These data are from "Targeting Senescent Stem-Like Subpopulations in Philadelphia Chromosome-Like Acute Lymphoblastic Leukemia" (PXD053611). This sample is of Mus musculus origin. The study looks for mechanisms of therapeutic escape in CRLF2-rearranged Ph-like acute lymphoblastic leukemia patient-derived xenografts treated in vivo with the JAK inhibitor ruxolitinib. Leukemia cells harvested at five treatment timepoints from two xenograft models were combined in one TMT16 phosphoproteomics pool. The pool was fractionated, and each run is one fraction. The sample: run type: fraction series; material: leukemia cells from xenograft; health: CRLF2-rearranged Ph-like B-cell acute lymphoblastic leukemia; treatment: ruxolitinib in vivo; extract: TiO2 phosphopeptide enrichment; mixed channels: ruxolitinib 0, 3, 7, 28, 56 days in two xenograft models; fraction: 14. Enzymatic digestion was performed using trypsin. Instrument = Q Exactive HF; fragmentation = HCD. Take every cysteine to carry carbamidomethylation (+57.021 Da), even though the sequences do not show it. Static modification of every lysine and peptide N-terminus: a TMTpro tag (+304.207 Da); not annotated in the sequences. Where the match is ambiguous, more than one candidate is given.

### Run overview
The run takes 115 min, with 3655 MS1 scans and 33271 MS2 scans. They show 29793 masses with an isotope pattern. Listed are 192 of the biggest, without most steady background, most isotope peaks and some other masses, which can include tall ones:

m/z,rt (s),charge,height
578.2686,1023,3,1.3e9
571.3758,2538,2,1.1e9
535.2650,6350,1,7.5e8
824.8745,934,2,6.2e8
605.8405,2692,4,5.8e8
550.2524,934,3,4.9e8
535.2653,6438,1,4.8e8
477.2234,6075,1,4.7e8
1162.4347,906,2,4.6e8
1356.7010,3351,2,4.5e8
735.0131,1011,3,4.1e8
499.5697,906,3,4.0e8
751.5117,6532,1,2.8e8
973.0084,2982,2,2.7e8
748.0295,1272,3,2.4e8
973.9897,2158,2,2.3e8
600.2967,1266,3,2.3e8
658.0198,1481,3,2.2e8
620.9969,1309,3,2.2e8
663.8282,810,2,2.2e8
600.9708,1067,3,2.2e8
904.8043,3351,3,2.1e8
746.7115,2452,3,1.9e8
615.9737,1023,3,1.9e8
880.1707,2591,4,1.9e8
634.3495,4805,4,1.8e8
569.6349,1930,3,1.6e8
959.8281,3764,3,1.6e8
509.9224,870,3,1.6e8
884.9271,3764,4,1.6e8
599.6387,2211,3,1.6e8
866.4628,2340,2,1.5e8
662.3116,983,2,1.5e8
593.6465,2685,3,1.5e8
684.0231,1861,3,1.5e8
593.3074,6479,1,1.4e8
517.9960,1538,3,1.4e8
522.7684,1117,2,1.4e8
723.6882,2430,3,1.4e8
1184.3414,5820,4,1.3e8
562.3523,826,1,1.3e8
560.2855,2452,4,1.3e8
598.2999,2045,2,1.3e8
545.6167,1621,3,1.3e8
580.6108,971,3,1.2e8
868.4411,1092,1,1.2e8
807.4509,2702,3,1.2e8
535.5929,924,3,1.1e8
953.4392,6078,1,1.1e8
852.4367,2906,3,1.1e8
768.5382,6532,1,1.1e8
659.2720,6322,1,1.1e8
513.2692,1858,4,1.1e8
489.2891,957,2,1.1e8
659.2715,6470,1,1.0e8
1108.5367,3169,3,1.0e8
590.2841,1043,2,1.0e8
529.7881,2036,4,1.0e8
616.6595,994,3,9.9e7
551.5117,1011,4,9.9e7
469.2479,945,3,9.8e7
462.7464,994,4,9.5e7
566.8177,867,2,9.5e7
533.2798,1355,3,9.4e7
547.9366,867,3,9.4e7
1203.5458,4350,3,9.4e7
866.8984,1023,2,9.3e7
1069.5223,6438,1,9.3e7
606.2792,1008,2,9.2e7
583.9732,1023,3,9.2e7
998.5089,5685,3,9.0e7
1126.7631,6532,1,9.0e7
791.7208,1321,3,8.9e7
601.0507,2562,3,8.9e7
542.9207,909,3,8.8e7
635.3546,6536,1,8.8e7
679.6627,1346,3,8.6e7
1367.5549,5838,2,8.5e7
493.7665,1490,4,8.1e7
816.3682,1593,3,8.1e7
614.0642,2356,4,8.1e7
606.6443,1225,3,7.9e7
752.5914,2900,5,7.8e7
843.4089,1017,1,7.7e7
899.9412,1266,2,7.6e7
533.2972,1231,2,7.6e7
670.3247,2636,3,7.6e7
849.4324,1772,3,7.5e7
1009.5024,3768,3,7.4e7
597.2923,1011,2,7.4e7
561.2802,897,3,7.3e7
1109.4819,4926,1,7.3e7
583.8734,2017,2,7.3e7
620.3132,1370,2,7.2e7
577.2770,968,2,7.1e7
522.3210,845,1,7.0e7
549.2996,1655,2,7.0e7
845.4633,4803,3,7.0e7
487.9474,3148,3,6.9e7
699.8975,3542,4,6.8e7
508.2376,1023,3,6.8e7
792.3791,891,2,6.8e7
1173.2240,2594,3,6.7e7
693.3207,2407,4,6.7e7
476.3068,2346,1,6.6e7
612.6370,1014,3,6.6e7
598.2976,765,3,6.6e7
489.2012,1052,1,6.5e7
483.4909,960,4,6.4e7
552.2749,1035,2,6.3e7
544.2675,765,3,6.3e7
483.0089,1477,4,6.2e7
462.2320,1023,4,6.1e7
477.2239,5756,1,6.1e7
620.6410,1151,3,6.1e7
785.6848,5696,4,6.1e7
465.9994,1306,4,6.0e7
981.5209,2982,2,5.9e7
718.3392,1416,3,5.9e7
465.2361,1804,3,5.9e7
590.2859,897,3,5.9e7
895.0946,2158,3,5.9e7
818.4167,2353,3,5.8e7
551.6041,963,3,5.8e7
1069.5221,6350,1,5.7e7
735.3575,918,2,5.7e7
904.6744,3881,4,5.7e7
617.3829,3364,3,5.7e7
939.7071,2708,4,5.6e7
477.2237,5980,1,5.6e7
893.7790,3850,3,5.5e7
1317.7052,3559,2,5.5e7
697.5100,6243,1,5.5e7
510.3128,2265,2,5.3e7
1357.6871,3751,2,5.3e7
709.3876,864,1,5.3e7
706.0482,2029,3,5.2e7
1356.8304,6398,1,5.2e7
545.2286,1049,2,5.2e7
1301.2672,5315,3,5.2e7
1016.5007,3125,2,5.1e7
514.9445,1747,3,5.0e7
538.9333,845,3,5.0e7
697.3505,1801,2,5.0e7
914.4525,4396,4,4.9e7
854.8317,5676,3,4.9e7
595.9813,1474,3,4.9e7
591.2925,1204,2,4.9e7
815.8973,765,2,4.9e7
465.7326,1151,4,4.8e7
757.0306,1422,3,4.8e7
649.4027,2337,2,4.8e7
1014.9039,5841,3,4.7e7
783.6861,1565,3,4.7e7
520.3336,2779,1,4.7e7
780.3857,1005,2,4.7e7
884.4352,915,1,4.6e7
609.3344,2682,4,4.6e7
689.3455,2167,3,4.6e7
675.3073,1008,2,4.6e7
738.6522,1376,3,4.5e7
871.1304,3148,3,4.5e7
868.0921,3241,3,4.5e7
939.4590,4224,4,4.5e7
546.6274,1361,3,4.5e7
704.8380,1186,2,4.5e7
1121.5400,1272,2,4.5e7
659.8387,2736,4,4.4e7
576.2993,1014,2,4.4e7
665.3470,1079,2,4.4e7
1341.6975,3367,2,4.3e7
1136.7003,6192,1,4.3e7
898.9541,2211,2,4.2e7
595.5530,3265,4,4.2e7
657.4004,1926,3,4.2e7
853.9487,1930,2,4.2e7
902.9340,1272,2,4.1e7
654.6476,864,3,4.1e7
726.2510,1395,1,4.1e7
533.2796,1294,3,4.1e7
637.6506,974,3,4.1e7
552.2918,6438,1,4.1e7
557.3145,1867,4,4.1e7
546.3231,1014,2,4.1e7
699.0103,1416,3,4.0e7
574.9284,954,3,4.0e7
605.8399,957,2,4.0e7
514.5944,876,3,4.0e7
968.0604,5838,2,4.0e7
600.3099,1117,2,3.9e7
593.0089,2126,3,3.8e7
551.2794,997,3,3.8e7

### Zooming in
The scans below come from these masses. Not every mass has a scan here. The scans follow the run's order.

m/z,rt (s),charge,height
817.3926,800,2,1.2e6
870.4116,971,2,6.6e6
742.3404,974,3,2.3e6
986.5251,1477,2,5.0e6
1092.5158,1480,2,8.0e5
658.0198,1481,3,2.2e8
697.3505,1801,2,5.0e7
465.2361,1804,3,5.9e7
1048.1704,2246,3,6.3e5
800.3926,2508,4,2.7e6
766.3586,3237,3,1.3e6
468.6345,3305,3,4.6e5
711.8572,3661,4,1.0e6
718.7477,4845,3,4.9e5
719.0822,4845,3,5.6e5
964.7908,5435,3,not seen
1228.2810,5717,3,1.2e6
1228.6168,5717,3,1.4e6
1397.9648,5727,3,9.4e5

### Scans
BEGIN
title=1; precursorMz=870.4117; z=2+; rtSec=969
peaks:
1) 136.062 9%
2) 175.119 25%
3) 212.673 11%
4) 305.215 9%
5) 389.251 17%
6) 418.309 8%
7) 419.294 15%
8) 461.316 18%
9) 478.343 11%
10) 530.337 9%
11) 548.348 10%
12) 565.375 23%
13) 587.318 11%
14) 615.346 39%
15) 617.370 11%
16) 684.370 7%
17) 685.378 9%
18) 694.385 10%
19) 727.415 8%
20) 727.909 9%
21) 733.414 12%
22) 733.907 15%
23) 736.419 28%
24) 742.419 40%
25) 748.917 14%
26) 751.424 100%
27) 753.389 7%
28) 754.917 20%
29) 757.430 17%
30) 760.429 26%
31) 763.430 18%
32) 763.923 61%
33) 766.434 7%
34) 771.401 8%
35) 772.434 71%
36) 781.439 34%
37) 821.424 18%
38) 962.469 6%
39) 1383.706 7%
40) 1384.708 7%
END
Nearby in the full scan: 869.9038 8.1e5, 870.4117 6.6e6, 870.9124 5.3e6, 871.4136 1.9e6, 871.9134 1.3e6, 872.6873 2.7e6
Suggested sequence: RSS(ph)RSS(ph)PELTR 75% / RSSRS(ph)S(ph)PELTR 10% / RS(ph)SRSS(ph)PELTR 10%
Peaks accounted for under the best match:
615.346	y5
175.119	y1
821.424	precursor-H3PO4 2+
461.316	b1
389.251	y3
617.370	b3-H3PO4
548.348	b2
305.215	tag ion
530.337	b2-H2O
771.401	y7-H3PO4
684.370	y6-H3PO4

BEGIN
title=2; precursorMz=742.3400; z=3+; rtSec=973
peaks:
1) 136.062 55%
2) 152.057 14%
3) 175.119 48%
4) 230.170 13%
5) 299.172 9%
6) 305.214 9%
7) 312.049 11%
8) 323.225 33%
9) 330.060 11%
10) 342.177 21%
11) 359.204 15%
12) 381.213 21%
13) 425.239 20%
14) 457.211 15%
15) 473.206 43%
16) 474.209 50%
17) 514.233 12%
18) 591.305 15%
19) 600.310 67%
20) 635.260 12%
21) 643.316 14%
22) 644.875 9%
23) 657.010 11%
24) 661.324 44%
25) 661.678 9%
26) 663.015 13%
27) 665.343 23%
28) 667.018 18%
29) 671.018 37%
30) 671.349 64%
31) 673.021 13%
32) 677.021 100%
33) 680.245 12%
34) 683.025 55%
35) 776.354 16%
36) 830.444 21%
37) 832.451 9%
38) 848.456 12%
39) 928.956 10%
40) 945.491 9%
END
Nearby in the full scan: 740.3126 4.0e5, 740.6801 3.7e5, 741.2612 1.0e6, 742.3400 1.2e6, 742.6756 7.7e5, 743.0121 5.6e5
Suggested sequence: S(ph)RSGSS(ph)PGLRDGSGTPSR 35% / SRSGS(ph)S(ph)PGLRDGSGTPSR 30% / SRS(ph)GSS(ph)PGLRDGSGTPSR 15%
Peaks accounted for under the best match:
600.310	y12 2+
175.119	y1
661.324	y7
342.177	y3-NH3
381.213	b5-H3PO4 2+
776.354	y8
591.305	y12-H2O 2+
359.204	y3
643.316	y7-H2O
305.214	tag ion

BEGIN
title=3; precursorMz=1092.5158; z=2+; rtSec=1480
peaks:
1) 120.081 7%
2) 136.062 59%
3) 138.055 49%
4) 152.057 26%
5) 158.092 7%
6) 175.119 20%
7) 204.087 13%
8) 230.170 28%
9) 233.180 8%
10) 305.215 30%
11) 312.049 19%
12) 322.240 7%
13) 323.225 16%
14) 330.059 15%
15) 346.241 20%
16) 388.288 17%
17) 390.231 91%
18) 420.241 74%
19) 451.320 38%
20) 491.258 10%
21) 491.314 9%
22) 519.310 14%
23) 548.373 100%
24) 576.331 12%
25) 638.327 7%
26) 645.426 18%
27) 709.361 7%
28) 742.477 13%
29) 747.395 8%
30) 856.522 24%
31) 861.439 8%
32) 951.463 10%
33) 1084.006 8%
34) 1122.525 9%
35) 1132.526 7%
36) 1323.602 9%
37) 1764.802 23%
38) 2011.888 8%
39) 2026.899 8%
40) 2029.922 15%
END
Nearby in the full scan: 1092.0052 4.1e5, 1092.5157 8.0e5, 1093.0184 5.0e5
Suggested sequence: DVGGNNGGSGNGGGAAFSQTR 90%
Peaks accounted for:
420.241	b1
305.215	tag ion
1764.802	y20
175.119	y1
519.310	b2
576.331	b3
951.463	y10
491.258	y4
1323.602	y15
1122.525	y12
491.314	a2
1084.006	precursor-NH3 2+
861.439	b6
747.395	b5
120.081	immonium F
709.361	y6
158.092	y1-NH3
638.327	y5

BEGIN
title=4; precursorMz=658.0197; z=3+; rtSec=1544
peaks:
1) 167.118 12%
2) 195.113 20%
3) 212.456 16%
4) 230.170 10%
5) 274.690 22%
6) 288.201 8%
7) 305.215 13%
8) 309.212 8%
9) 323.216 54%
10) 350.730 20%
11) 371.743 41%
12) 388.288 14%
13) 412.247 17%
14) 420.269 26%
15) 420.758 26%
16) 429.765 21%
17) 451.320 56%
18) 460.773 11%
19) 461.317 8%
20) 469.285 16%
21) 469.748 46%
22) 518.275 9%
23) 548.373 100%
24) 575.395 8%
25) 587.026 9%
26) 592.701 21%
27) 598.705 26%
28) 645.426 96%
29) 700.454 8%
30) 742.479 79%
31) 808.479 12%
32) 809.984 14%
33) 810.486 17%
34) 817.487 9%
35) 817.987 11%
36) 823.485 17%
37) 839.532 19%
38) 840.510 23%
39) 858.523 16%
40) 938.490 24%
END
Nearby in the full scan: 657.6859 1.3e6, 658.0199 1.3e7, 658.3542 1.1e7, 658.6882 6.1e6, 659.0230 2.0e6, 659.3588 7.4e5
Suggested sequence: RRT(ph)AS(ph)PPPPPK 99%
Peaks accounted for:
548.373	y2
645.426	y3
742.479	y4
451.320	y1
323.216	y3 2+
469.748	b5-H3PO4 2+
371.743	y4 2+
420.269	y5 2+
938.490	b5-H3PO4
274.690	y2 2+
195.113	PP internal
350.730	b3-H3PO4 2+
839.532	y5
305.215	tag ion
167.118	PP-CO internal
518.275	b6-H3PO4 2+
700.454	b3-H3PO4
309.212	b2 2+
461.317	b1

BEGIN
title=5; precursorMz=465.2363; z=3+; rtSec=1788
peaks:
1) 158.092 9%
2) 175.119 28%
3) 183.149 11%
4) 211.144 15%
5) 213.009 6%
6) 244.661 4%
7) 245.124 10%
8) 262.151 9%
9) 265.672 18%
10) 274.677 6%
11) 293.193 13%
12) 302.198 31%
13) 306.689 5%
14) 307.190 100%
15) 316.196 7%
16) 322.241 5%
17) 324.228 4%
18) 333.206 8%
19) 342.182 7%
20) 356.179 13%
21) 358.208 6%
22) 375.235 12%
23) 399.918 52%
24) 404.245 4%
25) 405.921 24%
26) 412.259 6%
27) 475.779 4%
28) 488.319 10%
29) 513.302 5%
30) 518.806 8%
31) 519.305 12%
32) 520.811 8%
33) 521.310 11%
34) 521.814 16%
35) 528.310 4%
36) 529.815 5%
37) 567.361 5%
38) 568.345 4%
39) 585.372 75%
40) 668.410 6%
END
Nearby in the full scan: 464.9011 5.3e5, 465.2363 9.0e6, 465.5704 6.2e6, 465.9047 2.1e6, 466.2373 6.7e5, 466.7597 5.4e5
Suggested sequence: S(ph)RT(ph)PLISR 99%
Peaks accounted for:
585.372	y5
175.119	y1
265.672	b2-H3PO4 2+
356.179	b3-H3PO4 2+
375.235	y3
488.319	y4
245.124	y2-NH3
262.151	y2
158.092	y1-NH3
668.410	y6-H3PO4
358.208	y3-NH3
567.361	y5-H2O
244.661	y4 2+
568.345	y5-NH3
324.228	PLI internal

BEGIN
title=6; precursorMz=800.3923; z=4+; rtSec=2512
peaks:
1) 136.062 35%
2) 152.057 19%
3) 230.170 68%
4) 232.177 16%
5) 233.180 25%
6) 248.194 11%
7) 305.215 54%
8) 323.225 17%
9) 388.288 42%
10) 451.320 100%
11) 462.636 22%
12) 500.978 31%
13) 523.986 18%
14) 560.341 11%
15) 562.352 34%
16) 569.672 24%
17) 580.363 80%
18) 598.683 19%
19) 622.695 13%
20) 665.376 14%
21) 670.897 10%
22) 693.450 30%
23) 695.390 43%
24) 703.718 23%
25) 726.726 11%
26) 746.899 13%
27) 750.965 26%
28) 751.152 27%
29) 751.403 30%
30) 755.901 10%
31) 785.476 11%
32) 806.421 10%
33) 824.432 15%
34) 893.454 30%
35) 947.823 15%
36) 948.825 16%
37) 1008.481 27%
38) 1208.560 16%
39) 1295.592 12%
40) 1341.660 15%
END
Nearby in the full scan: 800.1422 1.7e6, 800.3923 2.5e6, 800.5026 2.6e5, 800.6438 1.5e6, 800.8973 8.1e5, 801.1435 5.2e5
Suggested sequence: TKKDDS(ph)HSAEDS(ph)EDEK with an M+1 precursor 95%
Peaks accounted for:
451.320	y1
580.363	y2
305.215	tag ion
695.390	y3
562.352	y2-H2O
500.978	b5 3+
693.450	b4 2+
893.454	y5-H3PO4
1008.481	y6-H3PO4
750.965	b5 2+
462.636	b4 3+
1208.560	y8-H3PO4
824.432	y4
1295.592	y9-H3PO4
785.476	b6-H3PO4 2+
806.421	y4-H2O

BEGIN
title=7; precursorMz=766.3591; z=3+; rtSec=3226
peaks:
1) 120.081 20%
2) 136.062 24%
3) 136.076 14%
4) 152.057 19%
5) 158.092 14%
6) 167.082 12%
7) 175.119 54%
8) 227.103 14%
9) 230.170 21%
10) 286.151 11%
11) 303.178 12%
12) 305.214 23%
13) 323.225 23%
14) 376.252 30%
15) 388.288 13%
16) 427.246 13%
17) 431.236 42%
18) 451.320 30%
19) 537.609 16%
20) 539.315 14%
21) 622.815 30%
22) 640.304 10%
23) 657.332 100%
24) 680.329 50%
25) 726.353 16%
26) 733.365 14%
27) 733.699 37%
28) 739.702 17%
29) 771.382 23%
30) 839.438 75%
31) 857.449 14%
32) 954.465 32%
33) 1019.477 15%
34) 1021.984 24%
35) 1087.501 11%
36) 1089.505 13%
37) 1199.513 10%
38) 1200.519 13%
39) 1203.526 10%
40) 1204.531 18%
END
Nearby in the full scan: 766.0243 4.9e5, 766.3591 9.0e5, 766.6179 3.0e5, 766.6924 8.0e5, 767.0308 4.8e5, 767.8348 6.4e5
Suggested sequence: AYTGREFDDLS(ph)PEQQR with an M+1 precursor 99%
Peaks accounted for:
657.332	y5
839.438	y7-H3PO4
175.119	y1
680.329	b9 2+
431.236	y3
733.699	precursor-H3PO4 3+ 13C
954.465	y8-H3PO4
622.815	b8 2+
376.252	b1
305.214	tag ion
771.382	b11-H3PO4 2+
120.081	immonium F
726.353	y6-H3PO4
733.365	precursor-H3PO4 3+
158.092	y1-NH3
227.103	PE internal
136.076	immonium Y
539.315	b2
427.246	b5 2+
303.178	y2
286.151	y2-NH3
640.304	y5-NH3

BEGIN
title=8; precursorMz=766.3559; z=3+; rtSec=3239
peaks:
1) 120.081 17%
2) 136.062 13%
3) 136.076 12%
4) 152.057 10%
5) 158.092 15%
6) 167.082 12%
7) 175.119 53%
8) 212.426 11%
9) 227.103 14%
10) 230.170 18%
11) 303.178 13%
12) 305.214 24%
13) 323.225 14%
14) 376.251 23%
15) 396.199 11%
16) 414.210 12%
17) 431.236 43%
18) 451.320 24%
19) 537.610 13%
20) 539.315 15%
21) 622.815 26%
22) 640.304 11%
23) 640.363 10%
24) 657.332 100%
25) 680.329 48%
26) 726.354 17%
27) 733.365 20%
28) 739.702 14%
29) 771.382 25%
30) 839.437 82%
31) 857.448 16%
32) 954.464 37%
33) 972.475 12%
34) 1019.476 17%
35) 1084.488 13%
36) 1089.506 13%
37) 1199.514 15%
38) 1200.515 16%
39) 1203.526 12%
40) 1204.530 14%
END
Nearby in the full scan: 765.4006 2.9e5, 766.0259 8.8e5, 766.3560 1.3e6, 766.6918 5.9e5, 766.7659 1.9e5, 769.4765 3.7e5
Suggested sequence: AYTGREFDDLS(ph)PEQQR with an M+1 precursor 99%
Peaks accounted for:
657.332	y5
839.437	y7-H3PO4
175.119	y1
680.329	b9 2+
431.236	y3
954.464	y8-H3PO4
622.815	b8 2+
771.382	b11-H3PO4 2+
305.214	tag ion
376.251	b1
733.365	precursor-H3PO4 3+
726.354	y6-H3PO4
120.081	immonium F
158.092	y1-NH3
539.315	b2
227.103	PE internal
303.178	y2
414.210	y3-NH3
136.076	immonium Y
640.304	y5-NH3
640.363	b3

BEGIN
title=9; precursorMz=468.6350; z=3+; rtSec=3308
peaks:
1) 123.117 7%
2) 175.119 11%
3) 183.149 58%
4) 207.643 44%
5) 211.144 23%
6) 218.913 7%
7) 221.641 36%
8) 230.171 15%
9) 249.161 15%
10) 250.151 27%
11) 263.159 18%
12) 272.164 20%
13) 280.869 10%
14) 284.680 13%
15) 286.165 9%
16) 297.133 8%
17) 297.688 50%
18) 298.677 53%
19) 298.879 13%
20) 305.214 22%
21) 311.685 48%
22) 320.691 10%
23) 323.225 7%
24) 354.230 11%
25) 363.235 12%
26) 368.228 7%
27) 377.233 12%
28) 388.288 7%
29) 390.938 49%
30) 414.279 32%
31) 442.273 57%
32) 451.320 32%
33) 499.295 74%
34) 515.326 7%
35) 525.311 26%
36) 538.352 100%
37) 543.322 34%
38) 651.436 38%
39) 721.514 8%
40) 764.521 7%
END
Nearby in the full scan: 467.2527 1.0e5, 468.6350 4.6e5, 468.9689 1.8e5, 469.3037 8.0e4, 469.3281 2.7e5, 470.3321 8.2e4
Suggested sequence: HTPLISK 99%
Peaks accounted for:
538.352	y2
183.149	PL-CO internal
442.273	b1
311.685	b3-H2O 2+
651.436	y3
221.641	b1 2+
543.322	b2
414.279	a1
451.320	y1
525.311	b2-H2O
211.144	PL internal
305.214	tag ion
272.164	b2 2+
263.159	b2-H2O 2+
377.233	b4 2+
320.691	b3 2+
368.228	b4-H2O 2+
764.521	y4
515.326	a2

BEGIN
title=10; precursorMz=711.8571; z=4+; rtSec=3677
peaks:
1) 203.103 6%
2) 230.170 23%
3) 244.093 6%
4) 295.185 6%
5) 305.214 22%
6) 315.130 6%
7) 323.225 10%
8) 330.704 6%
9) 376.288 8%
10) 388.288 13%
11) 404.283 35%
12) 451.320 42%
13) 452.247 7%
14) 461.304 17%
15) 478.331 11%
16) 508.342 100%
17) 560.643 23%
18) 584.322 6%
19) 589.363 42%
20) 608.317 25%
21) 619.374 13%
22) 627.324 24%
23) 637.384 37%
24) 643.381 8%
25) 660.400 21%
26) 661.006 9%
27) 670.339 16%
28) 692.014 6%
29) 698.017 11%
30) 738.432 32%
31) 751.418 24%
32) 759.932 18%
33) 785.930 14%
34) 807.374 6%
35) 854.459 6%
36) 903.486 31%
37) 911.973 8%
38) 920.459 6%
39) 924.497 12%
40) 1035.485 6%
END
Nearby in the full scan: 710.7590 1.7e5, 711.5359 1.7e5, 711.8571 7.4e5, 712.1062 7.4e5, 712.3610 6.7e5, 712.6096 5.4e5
Suggested sequence: VGQAQDILRTDS(ph)HDGETEGK 90% / VGQAQDILRT(ph)DSHDGETEGK 5%
Peaks accounted for under the best match:
508.342	y2
451.320	y1
589.363	b3
637.384	y3
404.283	b1
738.432	y4
903.486	b6
751.418	b11 2+
305.214	tag ion
660.400	b4
461.304	b2
785.930	b12-H3PO4 2+
619.374	y3-H2O
924.497	y6
911.973	b14-H3PO4 2+
643.381	b9 2+
376.288	a1
244.093	QD internal
315.130	AQD internal
854.459	b13-H3PO4 2+

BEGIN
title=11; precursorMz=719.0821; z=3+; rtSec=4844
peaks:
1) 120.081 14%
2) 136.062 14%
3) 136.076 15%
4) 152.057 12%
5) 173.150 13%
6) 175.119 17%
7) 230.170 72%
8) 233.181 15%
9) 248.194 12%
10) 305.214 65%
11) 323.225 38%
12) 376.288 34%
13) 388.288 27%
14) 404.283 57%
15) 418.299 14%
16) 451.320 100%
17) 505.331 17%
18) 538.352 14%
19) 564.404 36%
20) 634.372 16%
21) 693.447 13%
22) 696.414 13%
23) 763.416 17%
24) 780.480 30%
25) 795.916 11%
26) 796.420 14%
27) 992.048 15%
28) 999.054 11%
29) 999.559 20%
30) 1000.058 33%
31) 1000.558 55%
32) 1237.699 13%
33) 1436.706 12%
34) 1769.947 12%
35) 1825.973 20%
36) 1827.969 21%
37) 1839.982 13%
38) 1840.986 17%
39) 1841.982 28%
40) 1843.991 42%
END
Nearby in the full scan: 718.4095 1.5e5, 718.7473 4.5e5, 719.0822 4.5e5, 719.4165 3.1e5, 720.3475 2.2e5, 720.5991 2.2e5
Suggested sequence: VTEENRELVSELK with an M+1 precursor 99%
Peaks accounted for:
451.320	y1
305.214	tag ion
404.283	b1
564.404	y2
376.288	a1
780.480	y4
763.416	b4
505.331	b2
634.372	b3
796.420	b11 2+ 13C
693.447	y3
696.414	y9 2+
795.916	b11 2+

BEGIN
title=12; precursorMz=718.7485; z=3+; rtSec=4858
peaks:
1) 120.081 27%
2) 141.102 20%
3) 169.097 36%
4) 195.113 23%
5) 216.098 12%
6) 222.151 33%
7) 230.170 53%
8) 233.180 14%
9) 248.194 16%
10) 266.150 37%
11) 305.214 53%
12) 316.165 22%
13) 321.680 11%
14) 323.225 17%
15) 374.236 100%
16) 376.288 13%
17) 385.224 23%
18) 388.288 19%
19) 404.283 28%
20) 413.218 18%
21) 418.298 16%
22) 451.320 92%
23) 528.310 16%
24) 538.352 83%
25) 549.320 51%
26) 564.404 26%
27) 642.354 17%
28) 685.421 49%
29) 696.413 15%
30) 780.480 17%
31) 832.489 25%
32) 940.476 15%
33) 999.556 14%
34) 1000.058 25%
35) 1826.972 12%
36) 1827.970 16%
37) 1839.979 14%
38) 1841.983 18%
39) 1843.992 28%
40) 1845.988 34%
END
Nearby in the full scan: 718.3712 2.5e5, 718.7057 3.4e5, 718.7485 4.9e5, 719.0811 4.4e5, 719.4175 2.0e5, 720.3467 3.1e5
Suggested sequence: VTEENRELVSELK 90%
Peaks accounted for:
451.320	y1
305.214	tag ion
404.283	b1
564.404	y2
780.480	y4
696.413	y9 2+
376.288	a1

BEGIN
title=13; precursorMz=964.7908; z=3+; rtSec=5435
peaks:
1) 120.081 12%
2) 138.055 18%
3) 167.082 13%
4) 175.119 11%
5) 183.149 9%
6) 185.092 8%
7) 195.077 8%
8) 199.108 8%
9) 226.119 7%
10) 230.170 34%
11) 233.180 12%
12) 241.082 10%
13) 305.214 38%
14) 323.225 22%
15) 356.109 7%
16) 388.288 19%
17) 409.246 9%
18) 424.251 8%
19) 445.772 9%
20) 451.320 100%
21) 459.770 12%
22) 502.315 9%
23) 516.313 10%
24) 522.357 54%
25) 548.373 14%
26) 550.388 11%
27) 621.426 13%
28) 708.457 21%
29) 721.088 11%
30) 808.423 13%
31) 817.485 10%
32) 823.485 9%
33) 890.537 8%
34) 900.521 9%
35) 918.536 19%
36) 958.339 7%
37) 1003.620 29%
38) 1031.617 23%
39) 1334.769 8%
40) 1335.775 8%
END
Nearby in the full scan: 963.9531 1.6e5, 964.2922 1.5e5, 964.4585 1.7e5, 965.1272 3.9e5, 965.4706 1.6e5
Suggested sequence: RNLETLPSFS(ph)S(ph)DEEDSVAK 40% / RNLETLPS(ph)FSS(ph)DEEDSVAK 25% / RNLETLPS(ph)FS(ph)SDEEDSVAK 25%
Peaks accounted for under the best match:
451.320	y1
522.357	y2
305.214	tag ion
1003.620	a6
1031.617	b6
708.457	y4
918.536	b5
167.082	PS-H2O internal
621.426	y3
459.770	b5 2+
120.081	immonium F
817.485	b4
516.313	b6 2+
823.485	y5
409.246	b4 2+
900.521	b5-H2O
185.092	PS internal
890.537	a5

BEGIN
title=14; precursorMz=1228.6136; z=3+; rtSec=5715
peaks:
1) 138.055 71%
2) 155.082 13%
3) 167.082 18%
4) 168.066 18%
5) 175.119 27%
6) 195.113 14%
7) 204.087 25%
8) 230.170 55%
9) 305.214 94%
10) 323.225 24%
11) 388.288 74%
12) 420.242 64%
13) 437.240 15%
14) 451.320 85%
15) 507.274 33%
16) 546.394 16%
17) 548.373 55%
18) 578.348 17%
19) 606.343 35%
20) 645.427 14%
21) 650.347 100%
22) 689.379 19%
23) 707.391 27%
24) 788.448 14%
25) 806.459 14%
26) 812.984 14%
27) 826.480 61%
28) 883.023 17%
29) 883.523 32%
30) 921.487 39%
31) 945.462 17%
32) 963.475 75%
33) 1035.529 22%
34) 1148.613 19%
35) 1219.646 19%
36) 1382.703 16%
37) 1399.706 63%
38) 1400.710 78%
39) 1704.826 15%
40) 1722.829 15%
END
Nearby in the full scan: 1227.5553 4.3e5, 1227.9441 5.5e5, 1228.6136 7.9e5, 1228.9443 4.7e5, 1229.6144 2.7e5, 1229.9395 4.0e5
Suggested sequence: DSVTVDNLAKLPSS(ph)S(ph)PPLEPTDTSVTSR with an M+2 precursor 45% / DSVTVDNLAKLPS(ph)SS(ph)PPLEPTDTSVTSR with an M+2 precursor 45% / DSVTVDNLAKLPS(ph)S(ph)SPPLEPTDTSVTSR with an M+2 precursor 10%
Peaks accounted for under the best match:
650.347	y6
305.214	tag ion
1400.710	y13 13C
963.475	y9
420.242	b1
1399.706	y13
826.480	b10 2+
921.487	b6
606.343	b3
507.274	b2
883.523	b11 2+ 13C
707.391	b4
175.119	y1
1035.529	b7
1148.613	b8
689.379	b4-H2O
1219.646	b9
945.462	y9-H2O
578.348	a3
883.023	b11 2+
546.394	KL internal
437.240	PPLE internal
788.448	b5-H2O
806.459	b5
195.113	PP internal

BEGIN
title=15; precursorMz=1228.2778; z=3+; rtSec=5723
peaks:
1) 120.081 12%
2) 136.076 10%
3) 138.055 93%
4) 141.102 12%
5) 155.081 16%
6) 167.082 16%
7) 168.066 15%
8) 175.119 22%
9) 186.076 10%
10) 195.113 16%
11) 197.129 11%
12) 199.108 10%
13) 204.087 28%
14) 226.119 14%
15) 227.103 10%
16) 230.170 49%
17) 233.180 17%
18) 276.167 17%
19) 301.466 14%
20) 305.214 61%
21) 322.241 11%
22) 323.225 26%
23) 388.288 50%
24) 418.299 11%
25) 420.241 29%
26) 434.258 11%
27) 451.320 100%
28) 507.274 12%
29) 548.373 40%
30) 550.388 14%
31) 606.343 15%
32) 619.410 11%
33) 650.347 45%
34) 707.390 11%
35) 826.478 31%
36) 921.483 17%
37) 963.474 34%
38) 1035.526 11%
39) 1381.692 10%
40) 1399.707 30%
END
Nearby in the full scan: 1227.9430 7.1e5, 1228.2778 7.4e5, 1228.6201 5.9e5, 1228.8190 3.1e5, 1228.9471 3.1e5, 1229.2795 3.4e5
Suggested sequence: DSVTVDNLAKLPSS(ph)S(ph)PPLEPTDTSVTSR with an M+1 precursor 45% / DSVTVDNLAKLPS(ph)SS(ph)PPLEPTDTSVTSR with an M+1 precursor 40% / DSVTVDNLAKLPS(ph)S(ph)SPPLEPTDTSVTSR with an M+1 precursor 5%
Peaks accounted for under the best match:
305.214	tag ion
650.347	y6
963.474	y9
826.478	b10 2+
1399.707	y13
420.241	b1
175.119	y1
921.483	b6
606.343	b3
507.274	b2
1035.526	b7
707.390	b4
1381.692	y13-H2O

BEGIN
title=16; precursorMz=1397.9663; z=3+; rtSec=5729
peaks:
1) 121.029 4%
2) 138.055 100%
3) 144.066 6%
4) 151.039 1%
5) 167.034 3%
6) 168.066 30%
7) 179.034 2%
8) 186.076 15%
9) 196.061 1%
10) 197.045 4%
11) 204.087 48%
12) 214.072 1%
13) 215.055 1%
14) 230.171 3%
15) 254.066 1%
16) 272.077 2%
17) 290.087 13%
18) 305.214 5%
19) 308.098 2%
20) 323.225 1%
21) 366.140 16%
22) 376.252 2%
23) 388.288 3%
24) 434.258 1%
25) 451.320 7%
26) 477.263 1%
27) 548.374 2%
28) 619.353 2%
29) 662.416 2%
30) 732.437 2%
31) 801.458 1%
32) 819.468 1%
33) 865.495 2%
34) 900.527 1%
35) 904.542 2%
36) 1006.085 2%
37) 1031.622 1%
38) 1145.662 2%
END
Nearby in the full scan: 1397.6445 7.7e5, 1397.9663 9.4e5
Suggested sequence: unidentified

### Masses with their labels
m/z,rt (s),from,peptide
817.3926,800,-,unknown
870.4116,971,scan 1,RSS(ph)RSS(ph)PELTR (site uncertain)
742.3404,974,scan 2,S(ph)RSGSS(ph)PGLRDGSGTPSR (site uncertain)
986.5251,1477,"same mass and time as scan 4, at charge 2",RRT(ph)AS(ph)PPPPPK
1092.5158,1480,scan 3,DVGGNNGGSGNGGGAAFSQTR
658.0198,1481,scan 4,RRT(ph)AS(ph)PPPPPK
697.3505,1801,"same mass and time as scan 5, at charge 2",S(ph)RT(ph)PLISR
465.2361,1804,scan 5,S(ph)RT(ph)PLISR
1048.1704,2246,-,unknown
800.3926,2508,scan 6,TKKDDS(ph)HSAEDS(ph)EDEK with an M+1 precursor
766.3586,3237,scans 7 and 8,AYTGREFDDLS(ph)PEQQR with an M+1 precursor
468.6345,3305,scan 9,HTPLISK
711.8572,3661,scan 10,VGQAQDILRTDS(ph)HDGETEGK (site uncertain)
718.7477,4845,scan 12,VTEENRELVSELK
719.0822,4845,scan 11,VTEENRELVSELK with an M+1 precursor
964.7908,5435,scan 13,RNLETLPSFS(ph)S(ph)DEEDSVAK (site uncertain)
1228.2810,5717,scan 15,DSVTVDNLAKLPSS(ph)S(ph)PPLEPTDTSVTSR with an M+1 precursor (site uncertain)
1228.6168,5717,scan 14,DSVTVDNLAKLPSS(ph)S(ph)PPLEPTDTSVTSR with an M+2 precursor (site uncertain)
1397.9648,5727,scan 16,unknown